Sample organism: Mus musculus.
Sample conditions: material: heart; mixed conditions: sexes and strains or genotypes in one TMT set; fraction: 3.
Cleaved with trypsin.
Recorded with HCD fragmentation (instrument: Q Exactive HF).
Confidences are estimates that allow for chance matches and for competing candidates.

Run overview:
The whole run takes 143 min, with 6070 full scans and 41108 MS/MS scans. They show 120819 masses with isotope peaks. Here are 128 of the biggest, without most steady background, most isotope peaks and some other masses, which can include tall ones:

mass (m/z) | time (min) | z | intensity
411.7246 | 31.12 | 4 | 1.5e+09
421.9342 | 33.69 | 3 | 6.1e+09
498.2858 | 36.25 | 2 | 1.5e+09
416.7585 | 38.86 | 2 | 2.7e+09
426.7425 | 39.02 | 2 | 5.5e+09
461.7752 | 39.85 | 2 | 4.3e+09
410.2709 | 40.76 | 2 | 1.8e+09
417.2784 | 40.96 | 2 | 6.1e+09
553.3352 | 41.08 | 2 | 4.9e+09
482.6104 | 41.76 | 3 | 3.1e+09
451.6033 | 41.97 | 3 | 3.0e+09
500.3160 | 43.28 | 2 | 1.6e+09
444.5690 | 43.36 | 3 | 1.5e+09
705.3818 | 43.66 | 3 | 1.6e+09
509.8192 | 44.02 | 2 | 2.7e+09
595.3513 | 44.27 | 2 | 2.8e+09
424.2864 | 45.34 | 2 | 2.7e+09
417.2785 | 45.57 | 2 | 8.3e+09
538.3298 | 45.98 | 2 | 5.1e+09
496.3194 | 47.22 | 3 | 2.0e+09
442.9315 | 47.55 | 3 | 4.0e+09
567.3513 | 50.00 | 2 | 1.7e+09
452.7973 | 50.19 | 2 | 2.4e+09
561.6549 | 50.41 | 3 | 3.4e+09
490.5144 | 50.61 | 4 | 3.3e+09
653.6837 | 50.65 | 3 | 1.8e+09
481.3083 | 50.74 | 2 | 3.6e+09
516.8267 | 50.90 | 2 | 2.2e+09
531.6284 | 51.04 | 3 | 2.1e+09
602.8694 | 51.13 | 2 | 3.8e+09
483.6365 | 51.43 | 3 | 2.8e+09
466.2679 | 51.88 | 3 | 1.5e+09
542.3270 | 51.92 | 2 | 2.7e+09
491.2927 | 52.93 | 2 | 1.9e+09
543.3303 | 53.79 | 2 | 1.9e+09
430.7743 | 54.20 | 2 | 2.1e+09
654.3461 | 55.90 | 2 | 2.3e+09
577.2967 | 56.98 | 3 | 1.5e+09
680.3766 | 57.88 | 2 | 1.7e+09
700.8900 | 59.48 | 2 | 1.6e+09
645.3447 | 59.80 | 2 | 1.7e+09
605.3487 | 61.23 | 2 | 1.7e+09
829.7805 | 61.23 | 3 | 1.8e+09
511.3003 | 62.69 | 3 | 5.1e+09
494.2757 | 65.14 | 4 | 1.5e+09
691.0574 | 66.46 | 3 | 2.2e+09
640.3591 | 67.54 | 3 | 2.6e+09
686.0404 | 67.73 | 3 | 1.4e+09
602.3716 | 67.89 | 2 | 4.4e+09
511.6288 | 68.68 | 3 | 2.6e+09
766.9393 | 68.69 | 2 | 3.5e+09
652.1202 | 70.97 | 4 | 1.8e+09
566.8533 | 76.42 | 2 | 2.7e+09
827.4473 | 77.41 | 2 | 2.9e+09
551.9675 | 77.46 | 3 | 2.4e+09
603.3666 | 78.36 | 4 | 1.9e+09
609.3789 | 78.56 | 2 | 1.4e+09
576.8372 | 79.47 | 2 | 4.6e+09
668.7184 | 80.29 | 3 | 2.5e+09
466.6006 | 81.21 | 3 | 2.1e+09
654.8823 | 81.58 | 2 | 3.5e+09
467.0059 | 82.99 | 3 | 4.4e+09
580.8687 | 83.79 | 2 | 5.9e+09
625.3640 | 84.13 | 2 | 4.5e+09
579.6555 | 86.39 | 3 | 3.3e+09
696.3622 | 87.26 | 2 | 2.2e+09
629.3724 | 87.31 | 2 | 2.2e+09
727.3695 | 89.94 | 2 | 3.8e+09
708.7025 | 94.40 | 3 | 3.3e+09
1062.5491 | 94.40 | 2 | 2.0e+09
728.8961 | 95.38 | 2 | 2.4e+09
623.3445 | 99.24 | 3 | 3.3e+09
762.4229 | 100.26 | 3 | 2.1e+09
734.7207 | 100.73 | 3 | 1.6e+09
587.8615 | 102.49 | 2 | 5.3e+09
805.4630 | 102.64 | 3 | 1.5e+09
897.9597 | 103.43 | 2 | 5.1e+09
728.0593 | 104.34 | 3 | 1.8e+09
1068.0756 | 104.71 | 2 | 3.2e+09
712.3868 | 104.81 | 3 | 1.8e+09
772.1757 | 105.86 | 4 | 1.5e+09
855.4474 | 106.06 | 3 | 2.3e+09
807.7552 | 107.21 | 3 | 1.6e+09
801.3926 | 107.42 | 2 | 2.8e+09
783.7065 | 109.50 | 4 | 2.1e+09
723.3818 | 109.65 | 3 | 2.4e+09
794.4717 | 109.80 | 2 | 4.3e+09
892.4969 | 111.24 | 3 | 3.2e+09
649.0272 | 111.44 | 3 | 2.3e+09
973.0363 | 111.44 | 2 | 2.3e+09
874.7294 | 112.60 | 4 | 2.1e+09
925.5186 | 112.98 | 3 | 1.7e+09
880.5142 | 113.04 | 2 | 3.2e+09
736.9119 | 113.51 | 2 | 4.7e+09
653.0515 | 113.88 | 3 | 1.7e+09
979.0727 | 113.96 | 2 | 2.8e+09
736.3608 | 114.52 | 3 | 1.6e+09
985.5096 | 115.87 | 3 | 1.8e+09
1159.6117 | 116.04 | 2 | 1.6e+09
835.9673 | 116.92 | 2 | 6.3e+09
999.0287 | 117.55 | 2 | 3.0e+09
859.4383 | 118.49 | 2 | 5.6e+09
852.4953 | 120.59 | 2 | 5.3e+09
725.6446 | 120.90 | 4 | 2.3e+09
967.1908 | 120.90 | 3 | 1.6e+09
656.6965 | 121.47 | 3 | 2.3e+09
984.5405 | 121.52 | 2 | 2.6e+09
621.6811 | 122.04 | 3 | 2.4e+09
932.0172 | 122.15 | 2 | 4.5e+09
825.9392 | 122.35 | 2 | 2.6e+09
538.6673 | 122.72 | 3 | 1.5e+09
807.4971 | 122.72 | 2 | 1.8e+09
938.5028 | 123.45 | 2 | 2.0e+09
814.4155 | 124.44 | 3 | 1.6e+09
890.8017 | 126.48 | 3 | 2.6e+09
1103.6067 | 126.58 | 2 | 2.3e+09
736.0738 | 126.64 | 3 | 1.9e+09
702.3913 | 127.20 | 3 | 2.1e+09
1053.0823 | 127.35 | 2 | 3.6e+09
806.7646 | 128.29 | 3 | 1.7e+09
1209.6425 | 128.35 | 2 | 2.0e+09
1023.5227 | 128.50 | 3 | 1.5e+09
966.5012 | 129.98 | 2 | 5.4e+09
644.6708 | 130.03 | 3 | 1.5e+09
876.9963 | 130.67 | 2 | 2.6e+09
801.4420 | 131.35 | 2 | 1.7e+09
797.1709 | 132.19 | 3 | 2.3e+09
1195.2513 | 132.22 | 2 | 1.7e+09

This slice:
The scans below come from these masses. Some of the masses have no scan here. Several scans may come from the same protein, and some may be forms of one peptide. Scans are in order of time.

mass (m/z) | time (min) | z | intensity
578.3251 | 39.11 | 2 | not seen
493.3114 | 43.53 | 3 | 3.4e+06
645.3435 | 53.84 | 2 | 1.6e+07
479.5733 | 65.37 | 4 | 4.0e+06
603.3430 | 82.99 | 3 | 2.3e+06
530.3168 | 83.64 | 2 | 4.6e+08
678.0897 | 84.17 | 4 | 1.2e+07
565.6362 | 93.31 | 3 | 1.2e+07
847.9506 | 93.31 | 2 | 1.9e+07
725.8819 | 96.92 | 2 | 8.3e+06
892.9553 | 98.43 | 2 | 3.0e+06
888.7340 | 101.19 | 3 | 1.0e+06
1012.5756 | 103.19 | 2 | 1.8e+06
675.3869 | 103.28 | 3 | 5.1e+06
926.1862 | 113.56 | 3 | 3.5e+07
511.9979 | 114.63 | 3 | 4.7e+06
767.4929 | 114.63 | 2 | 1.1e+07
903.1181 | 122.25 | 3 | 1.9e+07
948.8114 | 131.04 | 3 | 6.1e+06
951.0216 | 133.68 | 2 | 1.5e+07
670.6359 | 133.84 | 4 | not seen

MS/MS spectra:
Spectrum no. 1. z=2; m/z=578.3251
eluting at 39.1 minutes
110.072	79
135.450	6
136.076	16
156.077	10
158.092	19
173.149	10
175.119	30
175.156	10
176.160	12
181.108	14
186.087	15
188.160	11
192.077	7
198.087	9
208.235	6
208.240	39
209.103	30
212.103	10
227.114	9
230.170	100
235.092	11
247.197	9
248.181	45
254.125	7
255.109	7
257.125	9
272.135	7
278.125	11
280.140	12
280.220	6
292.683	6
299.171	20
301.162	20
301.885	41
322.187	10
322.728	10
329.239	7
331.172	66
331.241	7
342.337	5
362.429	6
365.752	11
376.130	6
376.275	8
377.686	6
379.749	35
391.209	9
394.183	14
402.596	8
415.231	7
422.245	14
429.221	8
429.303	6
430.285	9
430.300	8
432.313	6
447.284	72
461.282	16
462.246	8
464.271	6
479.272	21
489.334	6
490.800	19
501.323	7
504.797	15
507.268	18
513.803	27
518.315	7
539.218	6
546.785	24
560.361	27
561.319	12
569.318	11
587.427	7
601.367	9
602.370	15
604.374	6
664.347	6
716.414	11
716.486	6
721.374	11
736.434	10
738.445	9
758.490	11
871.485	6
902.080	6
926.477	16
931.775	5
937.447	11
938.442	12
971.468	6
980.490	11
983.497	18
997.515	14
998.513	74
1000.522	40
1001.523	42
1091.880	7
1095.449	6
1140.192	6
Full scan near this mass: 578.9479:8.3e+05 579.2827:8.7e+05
Identified fragments: -
Best match: no confident match

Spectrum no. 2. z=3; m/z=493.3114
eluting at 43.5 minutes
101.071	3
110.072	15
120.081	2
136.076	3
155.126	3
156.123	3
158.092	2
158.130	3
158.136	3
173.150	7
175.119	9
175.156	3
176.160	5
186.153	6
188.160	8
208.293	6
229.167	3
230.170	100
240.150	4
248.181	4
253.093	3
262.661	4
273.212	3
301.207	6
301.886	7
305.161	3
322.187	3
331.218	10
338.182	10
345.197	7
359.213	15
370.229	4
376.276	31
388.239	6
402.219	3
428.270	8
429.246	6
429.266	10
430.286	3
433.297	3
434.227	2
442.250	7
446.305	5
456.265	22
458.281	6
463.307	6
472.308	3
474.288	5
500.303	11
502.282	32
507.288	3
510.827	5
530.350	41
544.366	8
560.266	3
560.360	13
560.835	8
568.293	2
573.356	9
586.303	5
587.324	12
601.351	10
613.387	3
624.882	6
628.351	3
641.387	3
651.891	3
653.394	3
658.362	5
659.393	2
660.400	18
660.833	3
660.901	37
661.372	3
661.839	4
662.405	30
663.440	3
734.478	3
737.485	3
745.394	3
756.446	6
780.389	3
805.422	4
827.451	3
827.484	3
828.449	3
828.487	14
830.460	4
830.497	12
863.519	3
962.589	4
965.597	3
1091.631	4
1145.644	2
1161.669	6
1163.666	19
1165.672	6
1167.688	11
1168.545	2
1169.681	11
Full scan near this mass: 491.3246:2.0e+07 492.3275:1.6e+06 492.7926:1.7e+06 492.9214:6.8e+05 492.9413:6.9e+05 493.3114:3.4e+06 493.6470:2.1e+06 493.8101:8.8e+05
Identified fragments: 376.28 = y1 +K[TMT6plex] | 446.31 = y4 2+ +ASK[TMT6plex] | 510.83 = y5 2+ +E | 560.36 = y6 2+ +V | 359.21 = b1 +[TMT6plex]-E | 458.28 = b2 +V | 587.32 = b3 +E | 658.36 = b4 +A | 745.39 = b5 +S | 331.22 = a1 | 430.29 = a2 | 230.17 = whole tag
Best match: [TMT6plex]-EVEASK[TMT6plex]K[TMT6plex] - 0.90

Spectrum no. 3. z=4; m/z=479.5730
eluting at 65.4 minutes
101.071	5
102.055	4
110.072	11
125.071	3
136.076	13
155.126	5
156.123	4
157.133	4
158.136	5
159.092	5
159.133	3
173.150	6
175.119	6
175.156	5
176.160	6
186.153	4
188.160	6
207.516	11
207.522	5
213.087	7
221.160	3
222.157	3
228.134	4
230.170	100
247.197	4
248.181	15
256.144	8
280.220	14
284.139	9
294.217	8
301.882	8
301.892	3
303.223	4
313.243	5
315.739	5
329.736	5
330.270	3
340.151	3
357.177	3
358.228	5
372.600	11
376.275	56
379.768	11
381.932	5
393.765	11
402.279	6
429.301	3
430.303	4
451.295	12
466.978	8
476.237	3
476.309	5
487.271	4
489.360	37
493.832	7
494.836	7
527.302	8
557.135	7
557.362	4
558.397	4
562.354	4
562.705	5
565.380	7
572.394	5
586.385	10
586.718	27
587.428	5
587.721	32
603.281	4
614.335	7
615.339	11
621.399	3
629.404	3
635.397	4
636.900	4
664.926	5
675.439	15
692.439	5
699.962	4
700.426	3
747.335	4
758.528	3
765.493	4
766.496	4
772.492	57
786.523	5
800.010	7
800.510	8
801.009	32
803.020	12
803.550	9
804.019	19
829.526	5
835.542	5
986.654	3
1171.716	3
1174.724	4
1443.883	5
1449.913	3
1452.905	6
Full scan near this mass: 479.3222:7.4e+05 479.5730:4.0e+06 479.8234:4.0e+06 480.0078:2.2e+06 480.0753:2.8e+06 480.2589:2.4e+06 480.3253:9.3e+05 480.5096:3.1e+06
Identified fragments: 376.28 = y1 +K[TMT6plex] | 489.36 = y2 +L | 675.44 = y3 +W | 772.49 = y4 +P | 565.38 = y5 2+ +K[TMT6plex] | 629.40 = y6 2+ +Q | 664.93 = y7 2+ +A | 587.43 = b1 +[TMT6plex]-K[TMT6plex] | 294.22 = b1 2+ | 329.74 = b2 2+ +A | 786.52 = b3 +Q | 393.77 = b3 2+ | 572.39 = b4 2+ +K[TMT6plex] | 381.93 = b4 3+ | 476.31 = b6 3+ +PW | 758.53 = a3 | 557.36 = int(AQK[TMT6plex]) | 101.07 = immonium Q | 159.09 = immonium W | 230.17 = whole tag
Best match: [TMT6plex]-K[TMT6plex]AQK[TMT6plex]PWLK[TMT6plex] - 0.99

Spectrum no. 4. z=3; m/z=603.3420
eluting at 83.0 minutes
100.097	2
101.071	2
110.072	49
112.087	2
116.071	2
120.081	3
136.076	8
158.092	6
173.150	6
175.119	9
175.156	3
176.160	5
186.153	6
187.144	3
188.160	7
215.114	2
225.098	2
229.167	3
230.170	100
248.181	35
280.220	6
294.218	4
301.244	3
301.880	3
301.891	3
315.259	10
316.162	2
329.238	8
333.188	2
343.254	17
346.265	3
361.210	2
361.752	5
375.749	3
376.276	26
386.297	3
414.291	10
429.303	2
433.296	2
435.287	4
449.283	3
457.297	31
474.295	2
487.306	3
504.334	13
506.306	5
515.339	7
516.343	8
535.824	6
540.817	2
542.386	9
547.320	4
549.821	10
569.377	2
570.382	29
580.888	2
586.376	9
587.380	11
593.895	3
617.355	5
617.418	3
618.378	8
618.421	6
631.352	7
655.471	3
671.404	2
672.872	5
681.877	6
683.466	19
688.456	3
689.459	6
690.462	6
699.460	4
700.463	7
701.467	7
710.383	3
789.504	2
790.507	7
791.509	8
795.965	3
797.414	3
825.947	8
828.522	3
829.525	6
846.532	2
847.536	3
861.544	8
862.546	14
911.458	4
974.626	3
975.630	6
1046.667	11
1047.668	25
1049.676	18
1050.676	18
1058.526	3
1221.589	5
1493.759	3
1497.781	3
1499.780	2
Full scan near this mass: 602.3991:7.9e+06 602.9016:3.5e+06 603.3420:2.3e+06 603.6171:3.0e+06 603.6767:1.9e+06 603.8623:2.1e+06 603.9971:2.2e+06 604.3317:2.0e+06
Identified fragments: 175.12 = y1 +R | 333.19 = y3 +TG | 547.32 = y5 +TL | 710.38 = y6 +Y | 797.41 = y7 +S | 911.46 = y8 +N | 1058.53 = y9 +F | 1221.59 = y10 +Y | 294.22 = b1 2+ +[TMT6plex]-K[TMT6plex] | 375.75 = b2 2+ +Y | 449.28 = b3 2+ +F | 506.31 = b4 2+ +N | 549.82 = b5 2+ +S | 631.35 = b6 2+ +Y | 681.88 = b7 2+ +T | 158.09 = y1-NH3 | 215.11 = y2-NH3 | 316.16 = y3-NH3 | 540.82 = b5-H2O 2+ | 672.87 = b7-H2O 2+ | 112.09 = immonium R-NH3 | 120.08 = immonium F | 136.08 = immonium Y | 230.17 = whole tag
Best match: [TMT6plex]-K[TMT6plex]YFNSYTLTGR - 0.90

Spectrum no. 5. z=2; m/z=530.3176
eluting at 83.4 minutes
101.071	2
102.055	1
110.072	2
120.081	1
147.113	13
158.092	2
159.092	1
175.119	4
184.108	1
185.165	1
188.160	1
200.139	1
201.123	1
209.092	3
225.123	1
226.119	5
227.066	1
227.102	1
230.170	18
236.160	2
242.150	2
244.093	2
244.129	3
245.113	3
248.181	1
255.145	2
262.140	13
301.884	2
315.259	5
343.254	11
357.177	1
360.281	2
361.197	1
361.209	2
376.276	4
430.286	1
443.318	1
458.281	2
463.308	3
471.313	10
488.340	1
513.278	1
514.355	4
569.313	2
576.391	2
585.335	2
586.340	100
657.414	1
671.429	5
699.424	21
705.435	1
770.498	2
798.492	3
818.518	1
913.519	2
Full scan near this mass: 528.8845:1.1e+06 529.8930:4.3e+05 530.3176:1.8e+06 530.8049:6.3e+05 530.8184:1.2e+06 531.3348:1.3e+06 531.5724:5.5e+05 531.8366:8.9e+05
Identified fragments: -
Best match: not identified

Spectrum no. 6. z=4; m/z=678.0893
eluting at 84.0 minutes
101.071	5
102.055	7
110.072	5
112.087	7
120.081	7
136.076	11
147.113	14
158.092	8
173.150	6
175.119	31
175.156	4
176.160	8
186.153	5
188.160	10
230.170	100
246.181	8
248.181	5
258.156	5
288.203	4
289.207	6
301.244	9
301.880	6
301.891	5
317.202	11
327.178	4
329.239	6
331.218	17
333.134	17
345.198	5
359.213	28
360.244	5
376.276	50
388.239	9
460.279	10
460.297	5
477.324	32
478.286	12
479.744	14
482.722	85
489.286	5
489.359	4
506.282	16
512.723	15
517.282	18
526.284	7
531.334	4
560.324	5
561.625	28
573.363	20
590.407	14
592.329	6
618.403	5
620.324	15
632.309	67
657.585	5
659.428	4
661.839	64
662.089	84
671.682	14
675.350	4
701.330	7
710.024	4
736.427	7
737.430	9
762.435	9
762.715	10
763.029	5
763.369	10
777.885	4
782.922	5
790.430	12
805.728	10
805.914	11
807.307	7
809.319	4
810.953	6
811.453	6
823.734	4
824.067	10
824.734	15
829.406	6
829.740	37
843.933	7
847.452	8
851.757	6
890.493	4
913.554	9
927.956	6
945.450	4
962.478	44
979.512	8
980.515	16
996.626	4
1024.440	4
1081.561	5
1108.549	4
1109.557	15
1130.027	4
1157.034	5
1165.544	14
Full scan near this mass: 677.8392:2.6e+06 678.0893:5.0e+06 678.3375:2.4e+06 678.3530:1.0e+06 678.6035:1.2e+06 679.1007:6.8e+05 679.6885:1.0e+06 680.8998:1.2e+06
Identified fragments: -
Best match: no confident match

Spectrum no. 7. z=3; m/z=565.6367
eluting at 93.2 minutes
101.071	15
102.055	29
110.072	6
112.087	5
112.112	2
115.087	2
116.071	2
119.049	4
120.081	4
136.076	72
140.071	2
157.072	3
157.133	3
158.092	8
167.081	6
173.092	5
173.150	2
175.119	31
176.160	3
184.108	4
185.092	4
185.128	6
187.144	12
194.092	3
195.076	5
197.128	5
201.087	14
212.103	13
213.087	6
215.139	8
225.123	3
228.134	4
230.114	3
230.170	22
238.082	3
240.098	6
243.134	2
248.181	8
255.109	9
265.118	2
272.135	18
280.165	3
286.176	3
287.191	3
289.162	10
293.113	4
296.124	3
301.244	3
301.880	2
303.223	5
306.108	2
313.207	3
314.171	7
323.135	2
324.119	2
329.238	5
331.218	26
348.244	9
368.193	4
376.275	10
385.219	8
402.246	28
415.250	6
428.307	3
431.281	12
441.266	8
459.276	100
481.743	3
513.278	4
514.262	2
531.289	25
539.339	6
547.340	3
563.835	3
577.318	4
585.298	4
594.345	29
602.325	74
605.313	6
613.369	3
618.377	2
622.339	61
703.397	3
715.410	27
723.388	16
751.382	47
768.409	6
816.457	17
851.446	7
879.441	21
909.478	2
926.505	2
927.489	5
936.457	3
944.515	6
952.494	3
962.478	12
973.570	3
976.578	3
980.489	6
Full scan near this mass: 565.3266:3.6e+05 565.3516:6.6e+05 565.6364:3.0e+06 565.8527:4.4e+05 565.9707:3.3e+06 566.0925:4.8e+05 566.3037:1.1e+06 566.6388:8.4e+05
Identified fragments: 175.12 = y1 +R | 289.16 = y2 +N | 402.25 = y3 +L | 531.29 = y4 +E | 602.33 = y5 +A | 715.41 = y6 +L | 816.46 = y7 +T | 944.52 = y8 +Q | 331.22 = b1 +[TMT6plex]-T | 459.28 = b2 +Q | 622.34 = b3 +Y | 751.38 = b4 +E | 879.44 = b5 +Q | 980.49 = b6 +T | 158.09 = y1-NH3 | 272.14 = y2-NH3 | 385.22 = y3-NH3 | 513.28 = y4-H2O | 514.26 = y4-NH3 | 585.30 = y5-NH3 | 926.51 = y8-H2O | 927.49 = y8-NH3 | 441.27 = b2-H2O | 605.31 = b3-NH3 | 962.48 = b6-H2O | 303.22 = a1 | 431.28 = a2 | 594.35 = a3 | 723.39 = a4 | 851.45 = a5 | 952.49 = a6 | 157.13 = int(LA-CO) | 173.09 = int(AE-CO) | 185.13 = int(LA) | 187.14 = int(TL-CO) | 197.13 = int(TL-H2O) | 201.09 = int(AE) | 212.10 = int(QT-H2O) | 215.14 = int(TL) | 225.12 = int(EL-H2O) | 228.13 = int(LN) | 230.11 = int(QT) | 243.13 = int(EL) | 265.12 = int(YE-CO) | 286.18 = int(TLA) | 293.11 = int(YE) | 314.17 = int(LAE) | 101.07 = immonium Q | 102.06 = immonium E | 112.09 = immonium R-NH3 | 136.08 = immonium Y | 230.17 = whole tag
Best match: [TMT6plex]-TQYEQTLAELNR - 0.99

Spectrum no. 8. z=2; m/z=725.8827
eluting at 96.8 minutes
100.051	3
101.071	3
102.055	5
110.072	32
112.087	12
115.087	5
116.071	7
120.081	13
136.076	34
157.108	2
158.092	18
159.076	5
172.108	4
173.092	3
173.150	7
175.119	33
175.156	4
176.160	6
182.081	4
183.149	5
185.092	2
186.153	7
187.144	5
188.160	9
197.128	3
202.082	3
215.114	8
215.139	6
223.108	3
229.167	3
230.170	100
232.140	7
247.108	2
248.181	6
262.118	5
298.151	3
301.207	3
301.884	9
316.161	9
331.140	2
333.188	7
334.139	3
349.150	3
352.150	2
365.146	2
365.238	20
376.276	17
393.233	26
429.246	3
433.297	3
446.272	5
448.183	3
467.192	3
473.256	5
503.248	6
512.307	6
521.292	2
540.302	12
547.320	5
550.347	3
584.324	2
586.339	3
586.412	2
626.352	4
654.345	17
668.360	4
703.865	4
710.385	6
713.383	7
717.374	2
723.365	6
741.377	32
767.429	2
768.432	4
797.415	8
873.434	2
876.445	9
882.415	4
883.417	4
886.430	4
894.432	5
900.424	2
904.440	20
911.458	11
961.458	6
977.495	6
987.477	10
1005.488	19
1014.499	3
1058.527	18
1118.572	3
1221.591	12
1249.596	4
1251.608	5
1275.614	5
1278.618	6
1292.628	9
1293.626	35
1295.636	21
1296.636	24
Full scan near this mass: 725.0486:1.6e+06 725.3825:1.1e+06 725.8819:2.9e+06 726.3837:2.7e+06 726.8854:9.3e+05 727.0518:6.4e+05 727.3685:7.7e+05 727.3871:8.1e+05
Compared with scan 4, the neutral mass is about 357.25 Da lighter. Recurring here: that scan's y1, y3, y5, y6, y7, y8 and y9.
Identified fragments: 175.12 = y1 +R | 232.14 = y2 +G | 333.19 = y3 +T | 446.27 = y4 +L | 547.32 = y5 +T | 710.39 = y6 +Y | 797.42 = y7 +S | 911.46 = y8 +N | 1058.53 = y9 +F | 393.23 = b1 +[TMT6plex]-Y | 540.30 = b2 +F | 654.35 = b3 +N | 741.38 = b4 +S | 904.44 = b5 +Y | 1005.49 = b6 +T | 1118.57 = b7 +L | 157.11 = y1-H2O | 158.09 = y1-NH3 | 215.11 = y2-NH3 | 316.16 = y3-NH3 | 429.25 = y4-NH3 | 894.43 = y8-NH3 | 723.37 = b4-H2O | 886.43 = b5-H2O | 987.48 = b6-H2O | 365.24 = a1 | 512.31 = a2 | 626.35 = a3 | 713.38 = a4 | 876.45 = a5 | 977.50 = a6 | 717.37 = prec-NH3 2+ | 159.08 = int(TG) | 187.14 = int(TL-CO) | 197.13 = int(TL-H2O) | 202.08 = int(NS) | 215.14 = int(TL) | 262.12 = int(FN) | 331.14 = int(FNS-H2O) | 334.14 = int(SYT-H2O) | 349.15 = int(FNS) | 352.15 = int(SYT) | 365.15 = int(NSY) | 112.09 = immonium R-NH3 | 120.08 = immonium F | 136.08 = immonium Y | 230.17 = whole tag
Best match: [TMT6plex]-YFNSYTLTGR - 0.99

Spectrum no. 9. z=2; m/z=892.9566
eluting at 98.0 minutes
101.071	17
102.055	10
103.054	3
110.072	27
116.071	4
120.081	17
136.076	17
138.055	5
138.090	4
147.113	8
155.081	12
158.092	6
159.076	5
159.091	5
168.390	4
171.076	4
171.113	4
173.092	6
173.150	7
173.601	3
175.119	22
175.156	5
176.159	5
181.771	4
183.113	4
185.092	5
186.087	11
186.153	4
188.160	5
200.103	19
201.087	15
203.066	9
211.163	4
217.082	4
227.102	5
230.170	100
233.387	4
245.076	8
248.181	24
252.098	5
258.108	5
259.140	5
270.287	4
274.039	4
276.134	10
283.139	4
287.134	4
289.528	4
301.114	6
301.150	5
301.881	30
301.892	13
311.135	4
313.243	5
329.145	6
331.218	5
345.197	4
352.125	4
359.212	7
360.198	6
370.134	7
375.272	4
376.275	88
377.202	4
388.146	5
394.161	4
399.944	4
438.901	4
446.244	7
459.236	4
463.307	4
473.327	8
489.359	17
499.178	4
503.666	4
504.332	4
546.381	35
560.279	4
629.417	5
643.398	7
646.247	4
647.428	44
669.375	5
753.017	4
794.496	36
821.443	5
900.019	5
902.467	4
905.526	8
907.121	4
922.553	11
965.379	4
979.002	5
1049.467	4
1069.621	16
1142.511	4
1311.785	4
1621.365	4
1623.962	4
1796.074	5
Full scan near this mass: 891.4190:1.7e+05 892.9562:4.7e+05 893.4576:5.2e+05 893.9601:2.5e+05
Identified fragments: 376.28 = y1 +K[TMT6plex] | 489.36 = y2 +I | 546.38 = y3 +G | 647.43 = y4 +T | 794.50 = y5 +F | 922.55 = y6 +Q | 1069.62 = y7 +F | 200.10 = b3 +AGA | 329.15 = b4 +E | 629.42 = y4-H2O | 905.53 = y6-NH3 | 311.14 = b4-H2O | 101.07 = a2 | 301.15 = a4 | 258.11 = int(GAE) | 301.11 = int(DGQ) | 388.15 = int(SDGQ) | 102.06 = immonium E | 120.08 = immonium F | 230.17 = whole tag
Best match: AGAESDGQFQFTGIK[TMT6plex] - 0.99

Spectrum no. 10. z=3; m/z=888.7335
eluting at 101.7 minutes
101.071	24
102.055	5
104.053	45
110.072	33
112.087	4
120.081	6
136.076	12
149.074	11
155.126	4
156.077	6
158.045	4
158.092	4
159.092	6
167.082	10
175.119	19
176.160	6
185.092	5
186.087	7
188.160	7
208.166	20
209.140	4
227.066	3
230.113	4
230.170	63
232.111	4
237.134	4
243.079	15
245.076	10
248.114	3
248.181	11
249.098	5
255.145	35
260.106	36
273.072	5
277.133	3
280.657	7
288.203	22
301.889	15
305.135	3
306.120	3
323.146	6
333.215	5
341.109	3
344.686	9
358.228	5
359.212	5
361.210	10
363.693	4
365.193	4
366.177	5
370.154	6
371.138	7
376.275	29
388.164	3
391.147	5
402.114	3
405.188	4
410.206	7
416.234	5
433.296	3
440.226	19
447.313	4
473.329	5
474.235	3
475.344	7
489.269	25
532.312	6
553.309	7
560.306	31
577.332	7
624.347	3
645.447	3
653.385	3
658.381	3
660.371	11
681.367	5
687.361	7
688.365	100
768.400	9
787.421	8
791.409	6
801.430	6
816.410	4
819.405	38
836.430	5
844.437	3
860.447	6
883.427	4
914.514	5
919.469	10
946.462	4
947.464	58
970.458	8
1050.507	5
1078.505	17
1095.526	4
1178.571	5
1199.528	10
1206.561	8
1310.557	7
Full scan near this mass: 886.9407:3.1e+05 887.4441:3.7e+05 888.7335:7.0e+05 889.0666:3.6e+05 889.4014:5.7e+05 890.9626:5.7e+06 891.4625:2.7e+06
Identified fragments: 255.15 = y2 +HV | 440.23 = y4 +GQ | 553.31 = y5 +L | 624.35 = y6 +A | 681.37 = y7 +G | 768.40 = y8 +S | 883.43 = y9 +D | 970.46 = y10 +S | 1199.53 = y13 +GGD | 361.21 = b1 +[TMT6plex]-M | 489.27 = b2 +Q | 560.31 = b3 +A | 688.37 = b4 +Q | 819.41 = b5 +M | 947.46 = b6 +Q | 1078.51 = b7 +M | 1206.56 = b8 +Q | 237.13 = y2-H2O | 365.19 = y3-H2O | 366.18 = y3-NH3 | 1310.56 = y14-NH3 | 333.22 = a1 | 532.31 = a3 | 660.37 = a4 | 791.41 = a5 | 919.47 = a6 | 1050.51 = a7 | 1178.57 = a8 | 158.09 = int(QG-CO) | 186.09 = int(QG) | 232.11 = int(QM-CO) | 260.11 = int(QM) | 323.15 = int(GQH) | 388.16 = int(QMQ) | 391.15 = int(MQM) | 101.07 = immonium Q | 104.05 = immonium M | 110.07 = immonium H | 230.17 = whole tag
Best match: [TMT6plex]-MQAQMQMQMQGGDSDSGALGQHV - 0.99

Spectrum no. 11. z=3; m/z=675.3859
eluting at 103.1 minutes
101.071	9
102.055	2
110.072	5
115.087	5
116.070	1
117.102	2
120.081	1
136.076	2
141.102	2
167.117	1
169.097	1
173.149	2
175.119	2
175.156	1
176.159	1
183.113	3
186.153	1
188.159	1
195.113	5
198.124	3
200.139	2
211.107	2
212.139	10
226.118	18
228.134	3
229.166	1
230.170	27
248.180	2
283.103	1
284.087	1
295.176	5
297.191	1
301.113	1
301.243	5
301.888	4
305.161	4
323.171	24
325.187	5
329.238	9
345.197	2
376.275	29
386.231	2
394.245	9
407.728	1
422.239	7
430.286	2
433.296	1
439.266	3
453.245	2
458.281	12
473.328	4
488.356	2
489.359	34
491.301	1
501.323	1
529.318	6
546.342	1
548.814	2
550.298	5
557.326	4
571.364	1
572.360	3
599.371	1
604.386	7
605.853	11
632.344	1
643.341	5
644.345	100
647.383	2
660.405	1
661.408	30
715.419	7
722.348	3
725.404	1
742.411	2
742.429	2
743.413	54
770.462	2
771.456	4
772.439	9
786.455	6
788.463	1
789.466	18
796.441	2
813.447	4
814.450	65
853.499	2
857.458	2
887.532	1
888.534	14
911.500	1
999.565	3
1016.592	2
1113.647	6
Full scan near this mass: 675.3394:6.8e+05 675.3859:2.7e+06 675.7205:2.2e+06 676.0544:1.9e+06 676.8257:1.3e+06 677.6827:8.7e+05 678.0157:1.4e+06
Identified fragments: 376.28 = y1 +K[TMT6plex] | 489.36 = y2 +L | 604.39 = y3 +D | 661.41 = y4 +G | 789.47 = y5 +Q | 888.53 = y6 +V | 1016.59 = y7 +Q | 1113.65 = y8 +P | 557.33 = y8 2+ | 605.85 = y9 2+ +P | 329.24 = b1 +[TMT6plex]-V | 458.28 = b2 +E | 529.32 = b3 +A | 644.35 = b4 +D | 743.41 = b5 +V | 814.45 = b6 +A | 911.50 = b7 +P | 771.46 = y5-H2O | 772.44 = y5-NH3 | 386.23 = y5-H2O 2+ | 999.57 = y7-NH3 | 548.81 = y8-NH3 2+ | 725.40 = b5-H2O | 796.44 = b6-H2O | 301.24 = a1 | 430.29 = a2 | 501.32 = a3 | 715.42 = a5 | 786.46 = a6 | 141.10 = int(AP-CO) | 167.12 = int(PP-CO) | 169.10 = int(AP) | 195.11 = int(PP) | 198.12 = int(PQ-CO) | 200.14 = int(QV-CO) | 226.12 = int(PQ) | 228.13 = int(QV) | 301.11 = int(QGD) | 323.17 = int(PPQ) | 325.19 = int(PQV) | 422.24 = int(PPQV) | 453.25 = int(PQVQ) | 550.30 = int(PPQVQ) | 101.07 = immonium Q | 102.06 = immonium E | 230.17 = whole tag
Best match: [TMT6plex]-VEADVAPPQVQGDLK[TMT6plex] - 0.99

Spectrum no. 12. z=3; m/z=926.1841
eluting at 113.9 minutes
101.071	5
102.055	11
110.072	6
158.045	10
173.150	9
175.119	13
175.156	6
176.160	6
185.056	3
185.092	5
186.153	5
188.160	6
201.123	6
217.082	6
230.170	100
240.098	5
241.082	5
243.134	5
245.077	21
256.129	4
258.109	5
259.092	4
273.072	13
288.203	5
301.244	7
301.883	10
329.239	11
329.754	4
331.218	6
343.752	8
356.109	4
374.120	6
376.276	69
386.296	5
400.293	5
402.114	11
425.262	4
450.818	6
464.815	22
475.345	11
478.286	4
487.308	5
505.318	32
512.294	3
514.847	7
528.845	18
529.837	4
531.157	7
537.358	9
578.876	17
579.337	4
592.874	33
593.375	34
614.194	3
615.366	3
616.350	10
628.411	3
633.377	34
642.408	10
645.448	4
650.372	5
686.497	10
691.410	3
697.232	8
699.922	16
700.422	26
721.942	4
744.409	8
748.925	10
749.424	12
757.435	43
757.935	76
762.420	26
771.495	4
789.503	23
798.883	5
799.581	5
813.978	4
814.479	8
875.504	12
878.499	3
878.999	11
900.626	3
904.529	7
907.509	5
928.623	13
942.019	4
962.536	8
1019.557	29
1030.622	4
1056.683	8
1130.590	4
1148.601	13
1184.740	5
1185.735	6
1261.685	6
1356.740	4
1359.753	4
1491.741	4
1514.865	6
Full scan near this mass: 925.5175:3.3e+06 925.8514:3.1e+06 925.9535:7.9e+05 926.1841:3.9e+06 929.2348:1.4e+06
Identified fragments: 376.28 = y1 +K[TMT6plex] | 505.32 = y2 +E | 633.38 = y3 +Q | 762.42 = y4 +E | 875.50 = y5 +L | 962.54 = y6 +S | 1019.56 = y7 +G | 1148.60 = y8 +E | 1261.69 = y9 +L | 1491.74 = y11 +DD | 331.22 = b1 +[TMT6plex]-T | 529.84 = b5 2+ | 487.31 = y2-H2O | 615.37 = y3-H2O | 616.35 = y3-NH3 | 744.41 = y4-H2O | 1130.59 = y8-H2O | 749.42 = b9-H2O 2+ | 101.07 = immonium Q | 102.06 = immonium E | 230.17 = whole tag
Best match: [TMT6plex]-TK[TMT6plex]LEQQVDDLEGSLEQEK[TMT6plex] - 0.90

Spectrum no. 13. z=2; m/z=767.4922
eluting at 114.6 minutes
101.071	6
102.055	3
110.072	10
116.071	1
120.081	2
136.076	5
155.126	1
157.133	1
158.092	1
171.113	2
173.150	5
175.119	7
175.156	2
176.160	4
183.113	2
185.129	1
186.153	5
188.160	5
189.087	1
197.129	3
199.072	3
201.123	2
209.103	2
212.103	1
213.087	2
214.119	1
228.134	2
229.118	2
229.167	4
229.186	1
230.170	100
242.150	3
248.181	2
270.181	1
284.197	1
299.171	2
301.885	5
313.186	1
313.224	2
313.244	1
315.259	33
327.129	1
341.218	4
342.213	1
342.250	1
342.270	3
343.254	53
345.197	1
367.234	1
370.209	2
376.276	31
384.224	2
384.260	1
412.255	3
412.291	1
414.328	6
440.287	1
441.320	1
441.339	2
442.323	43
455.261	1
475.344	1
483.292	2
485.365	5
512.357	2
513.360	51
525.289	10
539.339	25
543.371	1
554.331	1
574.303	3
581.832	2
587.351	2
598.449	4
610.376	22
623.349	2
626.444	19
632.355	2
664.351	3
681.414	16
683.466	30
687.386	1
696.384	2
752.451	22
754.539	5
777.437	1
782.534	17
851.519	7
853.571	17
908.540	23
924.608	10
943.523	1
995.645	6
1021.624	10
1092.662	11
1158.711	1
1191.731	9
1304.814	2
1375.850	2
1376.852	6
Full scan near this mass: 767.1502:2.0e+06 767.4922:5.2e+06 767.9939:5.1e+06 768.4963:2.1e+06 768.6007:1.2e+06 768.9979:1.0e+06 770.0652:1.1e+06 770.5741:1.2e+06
Identified fragments: 376.28 = y1 +K[TMT6plex] | 539.34 = y2 +Y | 610.38 = y3 +A | 681.41 = y4 +A | 752.45 = y5 +A | 851.52 = y6 +V | 908.54 = y7 +G | 1021.62 = y8 +L | 1092.66 = y9 +A | 1191.73 = y10 +V | 343.25 = b1 +[TMT6plex]-I | 442.32 = b2 +V | 513.36 = b3 +A | 626.44 = b4 +L | 683.47 = b5 +G | 782.53 = b6 +V | 853.57 = b7 +A | 924.61 = b8 +A | 995.65 = b9 +A | 1158.71 = b10 +Y | 315.26 = a1 | 414.33 = a2 | 485.37 = a3 | 598.45 = a4 | 754.54 = a6 | 157.13 = int(AL-CO) | 171.11 = int(VA) | 185.13 = int(AL) | 214.12 = int(AAA) | 228.13 = int(GVA) | 242.15 = int(ALG) | 270.18 = int(LGV) | 284.20 = int(VAL) | 299.17 = int(GVAA) | 313.19 = int(VAAA) | 341.22 = int(VALG) | 136.08 = immonium Y | 230.17 = whole tag
Best match: [TMT6plex]-IVALGVAAAYK[TMT6plex] - 0.99

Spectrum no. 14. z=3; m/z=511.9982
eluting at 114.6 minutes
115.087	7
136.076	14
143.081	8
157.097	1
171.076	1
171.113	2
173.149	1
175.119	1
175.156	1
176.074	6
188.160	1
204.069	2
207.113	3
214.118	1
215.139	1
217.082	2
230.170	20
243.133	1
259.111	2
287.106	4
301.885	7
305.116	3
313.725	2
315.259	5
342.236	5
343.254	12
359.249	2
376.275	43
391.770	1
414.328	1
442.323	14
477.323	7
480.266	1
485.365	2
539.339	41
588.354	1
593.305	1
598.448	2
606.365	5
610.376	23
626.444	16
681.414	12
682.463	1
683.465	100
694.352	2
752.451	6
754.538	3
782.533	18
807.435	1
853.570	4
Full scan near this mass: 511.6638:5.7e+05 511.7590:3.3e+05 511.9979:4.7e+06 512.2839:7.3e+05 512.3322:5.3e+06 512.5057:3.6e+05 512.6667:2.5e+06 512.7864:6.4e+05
The same neutral mass as scan 13, in a different charge state and at about the same time. Shared peaks include scan 13's b5, b6, b7, y1, y2, y3, y4 and y5.
Identified fragments: 376.28 = y1 +K[TMT6plex] | 539.34 = y2 +Y | 610.38 = y3 +A | 681.41 = y4 +A | 752.45 = y5 +A | 343.25 = b1 +[TMT6plex]-I | 442.32 = b2 +V | 626.44 = b4 +AL | 683.47 = b5 +G | 782.53 = b6 +V | 853.57 = b7 +A | 359.25 = y1-NH3 | 315.26 = a1 | 414.33 = a2 | 485.37 = a3 | 598.45 = a4 | 754.54 = a6 | 115.09 = int(AA-CO) | 143.08 = int(AA) | 157.10 = int(GV) | 171.11 = int(VA) | 214.12 = int(AAA) | 136.08 = immonium Y | 230.17 = whole tag
Best match: [TMT6plex]-IVALGVAAAYK[TMT6plex] - 0.99

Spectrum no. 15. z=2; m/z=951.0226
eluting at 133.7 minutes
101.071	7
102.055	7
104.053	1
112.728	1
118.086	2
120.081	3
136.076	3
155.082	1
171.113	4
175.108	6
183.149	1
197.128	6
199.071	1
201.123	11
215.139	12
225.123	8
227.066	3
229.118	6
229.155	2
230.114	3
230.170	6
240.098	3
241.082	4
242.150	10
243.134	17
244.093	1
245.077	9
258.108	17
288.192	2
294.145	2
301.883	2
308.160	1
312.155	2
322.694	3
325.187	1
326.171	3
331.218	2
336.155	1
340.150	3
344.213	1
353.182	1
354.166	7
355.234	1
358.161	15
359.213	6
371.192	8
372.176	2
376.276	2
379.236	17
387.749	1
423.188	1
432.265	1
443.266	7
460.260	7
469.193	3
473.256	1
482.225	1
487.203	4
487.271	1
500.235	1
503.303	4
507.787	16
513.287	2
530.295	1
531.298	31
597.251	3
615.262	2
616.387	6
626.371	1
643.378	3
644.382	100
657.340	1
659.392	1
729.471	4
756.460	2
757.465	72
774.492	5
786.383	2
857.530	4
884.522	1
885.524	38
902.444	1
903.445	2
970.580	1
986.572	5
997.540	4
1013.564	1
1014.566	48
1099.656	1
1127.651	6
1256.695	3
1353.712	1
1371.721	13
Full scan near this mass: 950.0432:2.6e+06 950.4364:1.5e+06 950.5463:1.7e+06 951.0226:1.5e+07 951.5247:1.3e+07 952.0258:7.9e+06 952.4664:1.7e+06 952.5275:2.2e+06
Identified fragments: 118.09 = y1 +V | 175.11 = y2 +G | 288.19 = y3 +L | 359.21 = b1 +[TMT6plex]-E | 460.26 = b2 +T | 531.30 = b3 +A | 644.38 = b4 +L | 757.47 = b5 +L | 885.52 = b6 +Q | 1014.57 = b7 +E | 1127.65 = b8 +L | 1256.70 = b9 +E | 1371.72 = b10 +D | 513.29 = b3-H2O | 626.37 = b4-H2O | 997.54 = b7-NH3 | 1353.71 = b10-H2O | 331.22 = a1 | 432.27 = a2 | 503.30 = a3 | 616.39 = a4 | 729.47 = a5 | 857.53 = a6 | 986.57 = a7 | 1099.66 = a8 | 171.11 = int(LG) | 201.12 = int(DL-CO) | 215.14 = int(EL-CO) | 225.12 = int(EL-H2O) | 227.07 = int(ED-H2O) | 229.12 = int(DL) | 230.11 = int(QE-CO) | 240.10 = int(QE-H2O) | 242.15 = int(LQ) | 243.13 = int(EL) | 245.08 = int(ED) | 258.11 = int(QE) | 340.15 = int(LED-H2O) | 353.18 = int(LQE-H2O) | 354.17 = int(ELE-H2O) | 355.23 = int(LLQ) | 358.16 = int(LED) | 371.19 = int(LQE) | 372.18 = int(ELE) | 487.20 = int(ELED) | 500.24 = int(QELE) | 101.07 = immonium Q | 102.06 = immonium E | 230.17 = whole tag
Best match: [TMT6plex]-ETALLQELEDLELGV - 0.99

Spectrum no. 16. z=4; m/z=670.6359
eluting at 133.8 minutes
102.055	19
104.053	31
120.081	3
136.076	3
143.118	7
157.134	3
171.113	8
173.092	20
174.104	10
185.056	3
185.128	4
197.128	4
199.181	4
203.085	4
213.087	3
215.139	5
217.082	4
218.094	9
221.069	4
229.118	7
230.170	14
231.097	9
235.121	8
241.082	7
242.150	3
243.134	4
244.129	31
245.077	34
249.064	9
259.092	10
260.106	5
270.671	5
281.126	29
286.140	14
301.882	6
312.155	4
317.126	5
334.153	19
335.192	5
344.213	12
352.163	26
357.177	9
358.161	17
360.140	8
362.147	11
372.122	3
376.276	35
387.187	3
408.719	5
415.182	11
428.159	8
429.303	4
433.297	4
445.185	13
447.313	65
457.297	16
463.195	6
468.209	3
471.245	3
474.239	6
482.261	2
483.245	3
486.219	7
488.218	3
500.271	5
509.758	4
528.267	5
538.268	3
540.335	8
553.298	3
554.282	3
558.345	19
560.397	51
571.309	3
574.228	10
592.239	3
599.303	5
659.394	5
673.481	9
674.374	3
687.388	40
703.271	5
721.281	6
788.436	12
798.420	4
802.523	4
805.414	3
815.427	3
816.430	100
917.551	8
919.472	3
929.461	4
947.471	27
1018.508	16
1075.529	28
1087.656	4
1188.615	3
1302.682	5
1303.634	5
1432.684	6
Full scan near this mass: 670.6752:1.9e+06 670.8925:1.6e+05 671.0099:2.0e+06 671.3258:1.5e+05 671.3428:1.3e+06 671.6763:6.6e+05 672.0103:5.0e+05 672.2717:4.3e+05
Identified fragments: 376.28 = y1 +K[TMT6plex] | 344.21 = b1 +[TMT6plex]-N | 457.30 = b2 +L | 558.35 = b3 +T | 687.39 = b4 +E | 816.43 = b5 +E | 947.47 = b6 +M | 1018.51 = b7 +A | 1075.53 = b8 +G | 1188.62 = b9 +L | 1303.63 = b10 +D | 1432.68 = b11 +E | 540.34 = b3-H2O | 798.42 = b5-H2O | 929.46 = b6-H2O | 429.30 = a2 | 659.39 = a4 | 788.44 = a5 | 919.47 = a6 | 242.15 = int(AGL) | 260.11 = int(MAG) | 286.14 = int(GLD) | 357.18 = int(ENI) | 358.16 = int(LDE) | 360.14 = int(TEE) | 415.18 = int(GLDE) | 102.06 = immonium E | 104.05 = immonium M | 230.17 = whole tag
Best match: [TMT6plex]-NLTEEMAGLDENIAK[TMT6plex]LTK[TMT6plex] at M+2 - 0.99

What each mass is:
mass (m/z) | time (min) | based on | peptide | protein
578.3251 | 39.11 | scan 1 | unassigned | -
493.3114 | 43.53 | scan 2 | [TMT6plex]-EVEASK[TMT6plex]K[TMT6plex] | Pacsin3
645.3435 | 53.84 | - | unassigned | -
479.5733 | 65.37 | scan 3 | [TMT6plex]-K[TMT6plex]AQK[TMT6plex]PWLK[TMT6plex] | Pacsin3
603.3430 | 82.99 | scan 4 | [TMT6plex]-K[TMT6plex]YFNSYTLTGR | Atp5mk
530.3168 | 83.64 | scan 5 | unassigned | -
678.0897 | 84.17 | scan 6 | unassigned | -
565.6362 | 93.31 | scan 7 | [TMT6plex]-TQYEQTLAELNR | Pacsin3
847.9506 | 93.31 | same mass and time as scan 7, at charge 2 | [TMT6plex]-TQYEQTLAELNR | Pacsin3
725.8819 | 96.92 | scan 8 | [TMT6plex]-YFNSYTLTGR | Atp5mk
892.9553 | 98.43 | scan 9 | AGAESDGQFQFTGIK[TMT6plex] | Atp5mk
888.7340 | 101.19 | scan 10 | [TMT6plex]-MQAQMQMQMQGGDSDSGALGQHV | Septin2
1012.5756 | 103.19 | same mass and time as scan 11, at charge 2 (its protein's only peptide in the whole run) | [TMT6plex]-VEADVAPPQVQGDLK[TMT6plex] | Ahnak2 (rests on one peptide)
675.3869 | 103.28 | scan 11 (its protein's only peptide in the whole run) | [TMT6plex]-VEADVAPPQVQGDLK[TMT6plex] | Ahnak2 (rests on one peptide)
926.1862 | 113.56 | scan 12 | [TMT6plex]-TK[TMT6plex]LEQQVDDLEGSLEQEK[TMT6plex] | Myh4 (or a close relative)
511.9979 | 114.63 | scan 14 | [TMT6plex]-IVALGVAAAYK[TMT6plex] | Cox6c
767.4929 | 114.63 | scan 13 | [TMT6plex]-IVALGVAAAYK[TMT6plex] | Cox6c
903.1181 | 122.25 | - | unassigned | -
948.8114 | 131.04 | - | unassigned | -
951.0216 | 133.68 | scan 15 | [TMT6plex]-ETALLQELEDLELGV | Eif2a
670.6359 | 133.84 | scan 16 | [TMT6plex]-NLTEEMAGLDENIAK[TMT6plex]LTK[TMT6plex] at M+2 | Myh4 (or a close relative)

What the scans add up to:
- Scans 2, 3 and 7: 3 peptides of Protein kinase C and casein kinase II substrate protein 3 (Pacsin3, Q99JB8). These scans cover residues 138-145, 149-155 and 204-215 of its 424 residues.
- Scans 4, 8 and 9: 3 peptides of ATP synthase F(0) complex subunit k, mitochondrial (Atp5mk, Q78IK2). These scans cover residues 2-27 of its 58 residues.
- Scans 12 and 16: 2 peptides of Myosin-4 (Myh4, Q5SX39). These scans cover residues 981-998 and 1029-1046 of its 1939 residues. Each could also come from a close relative.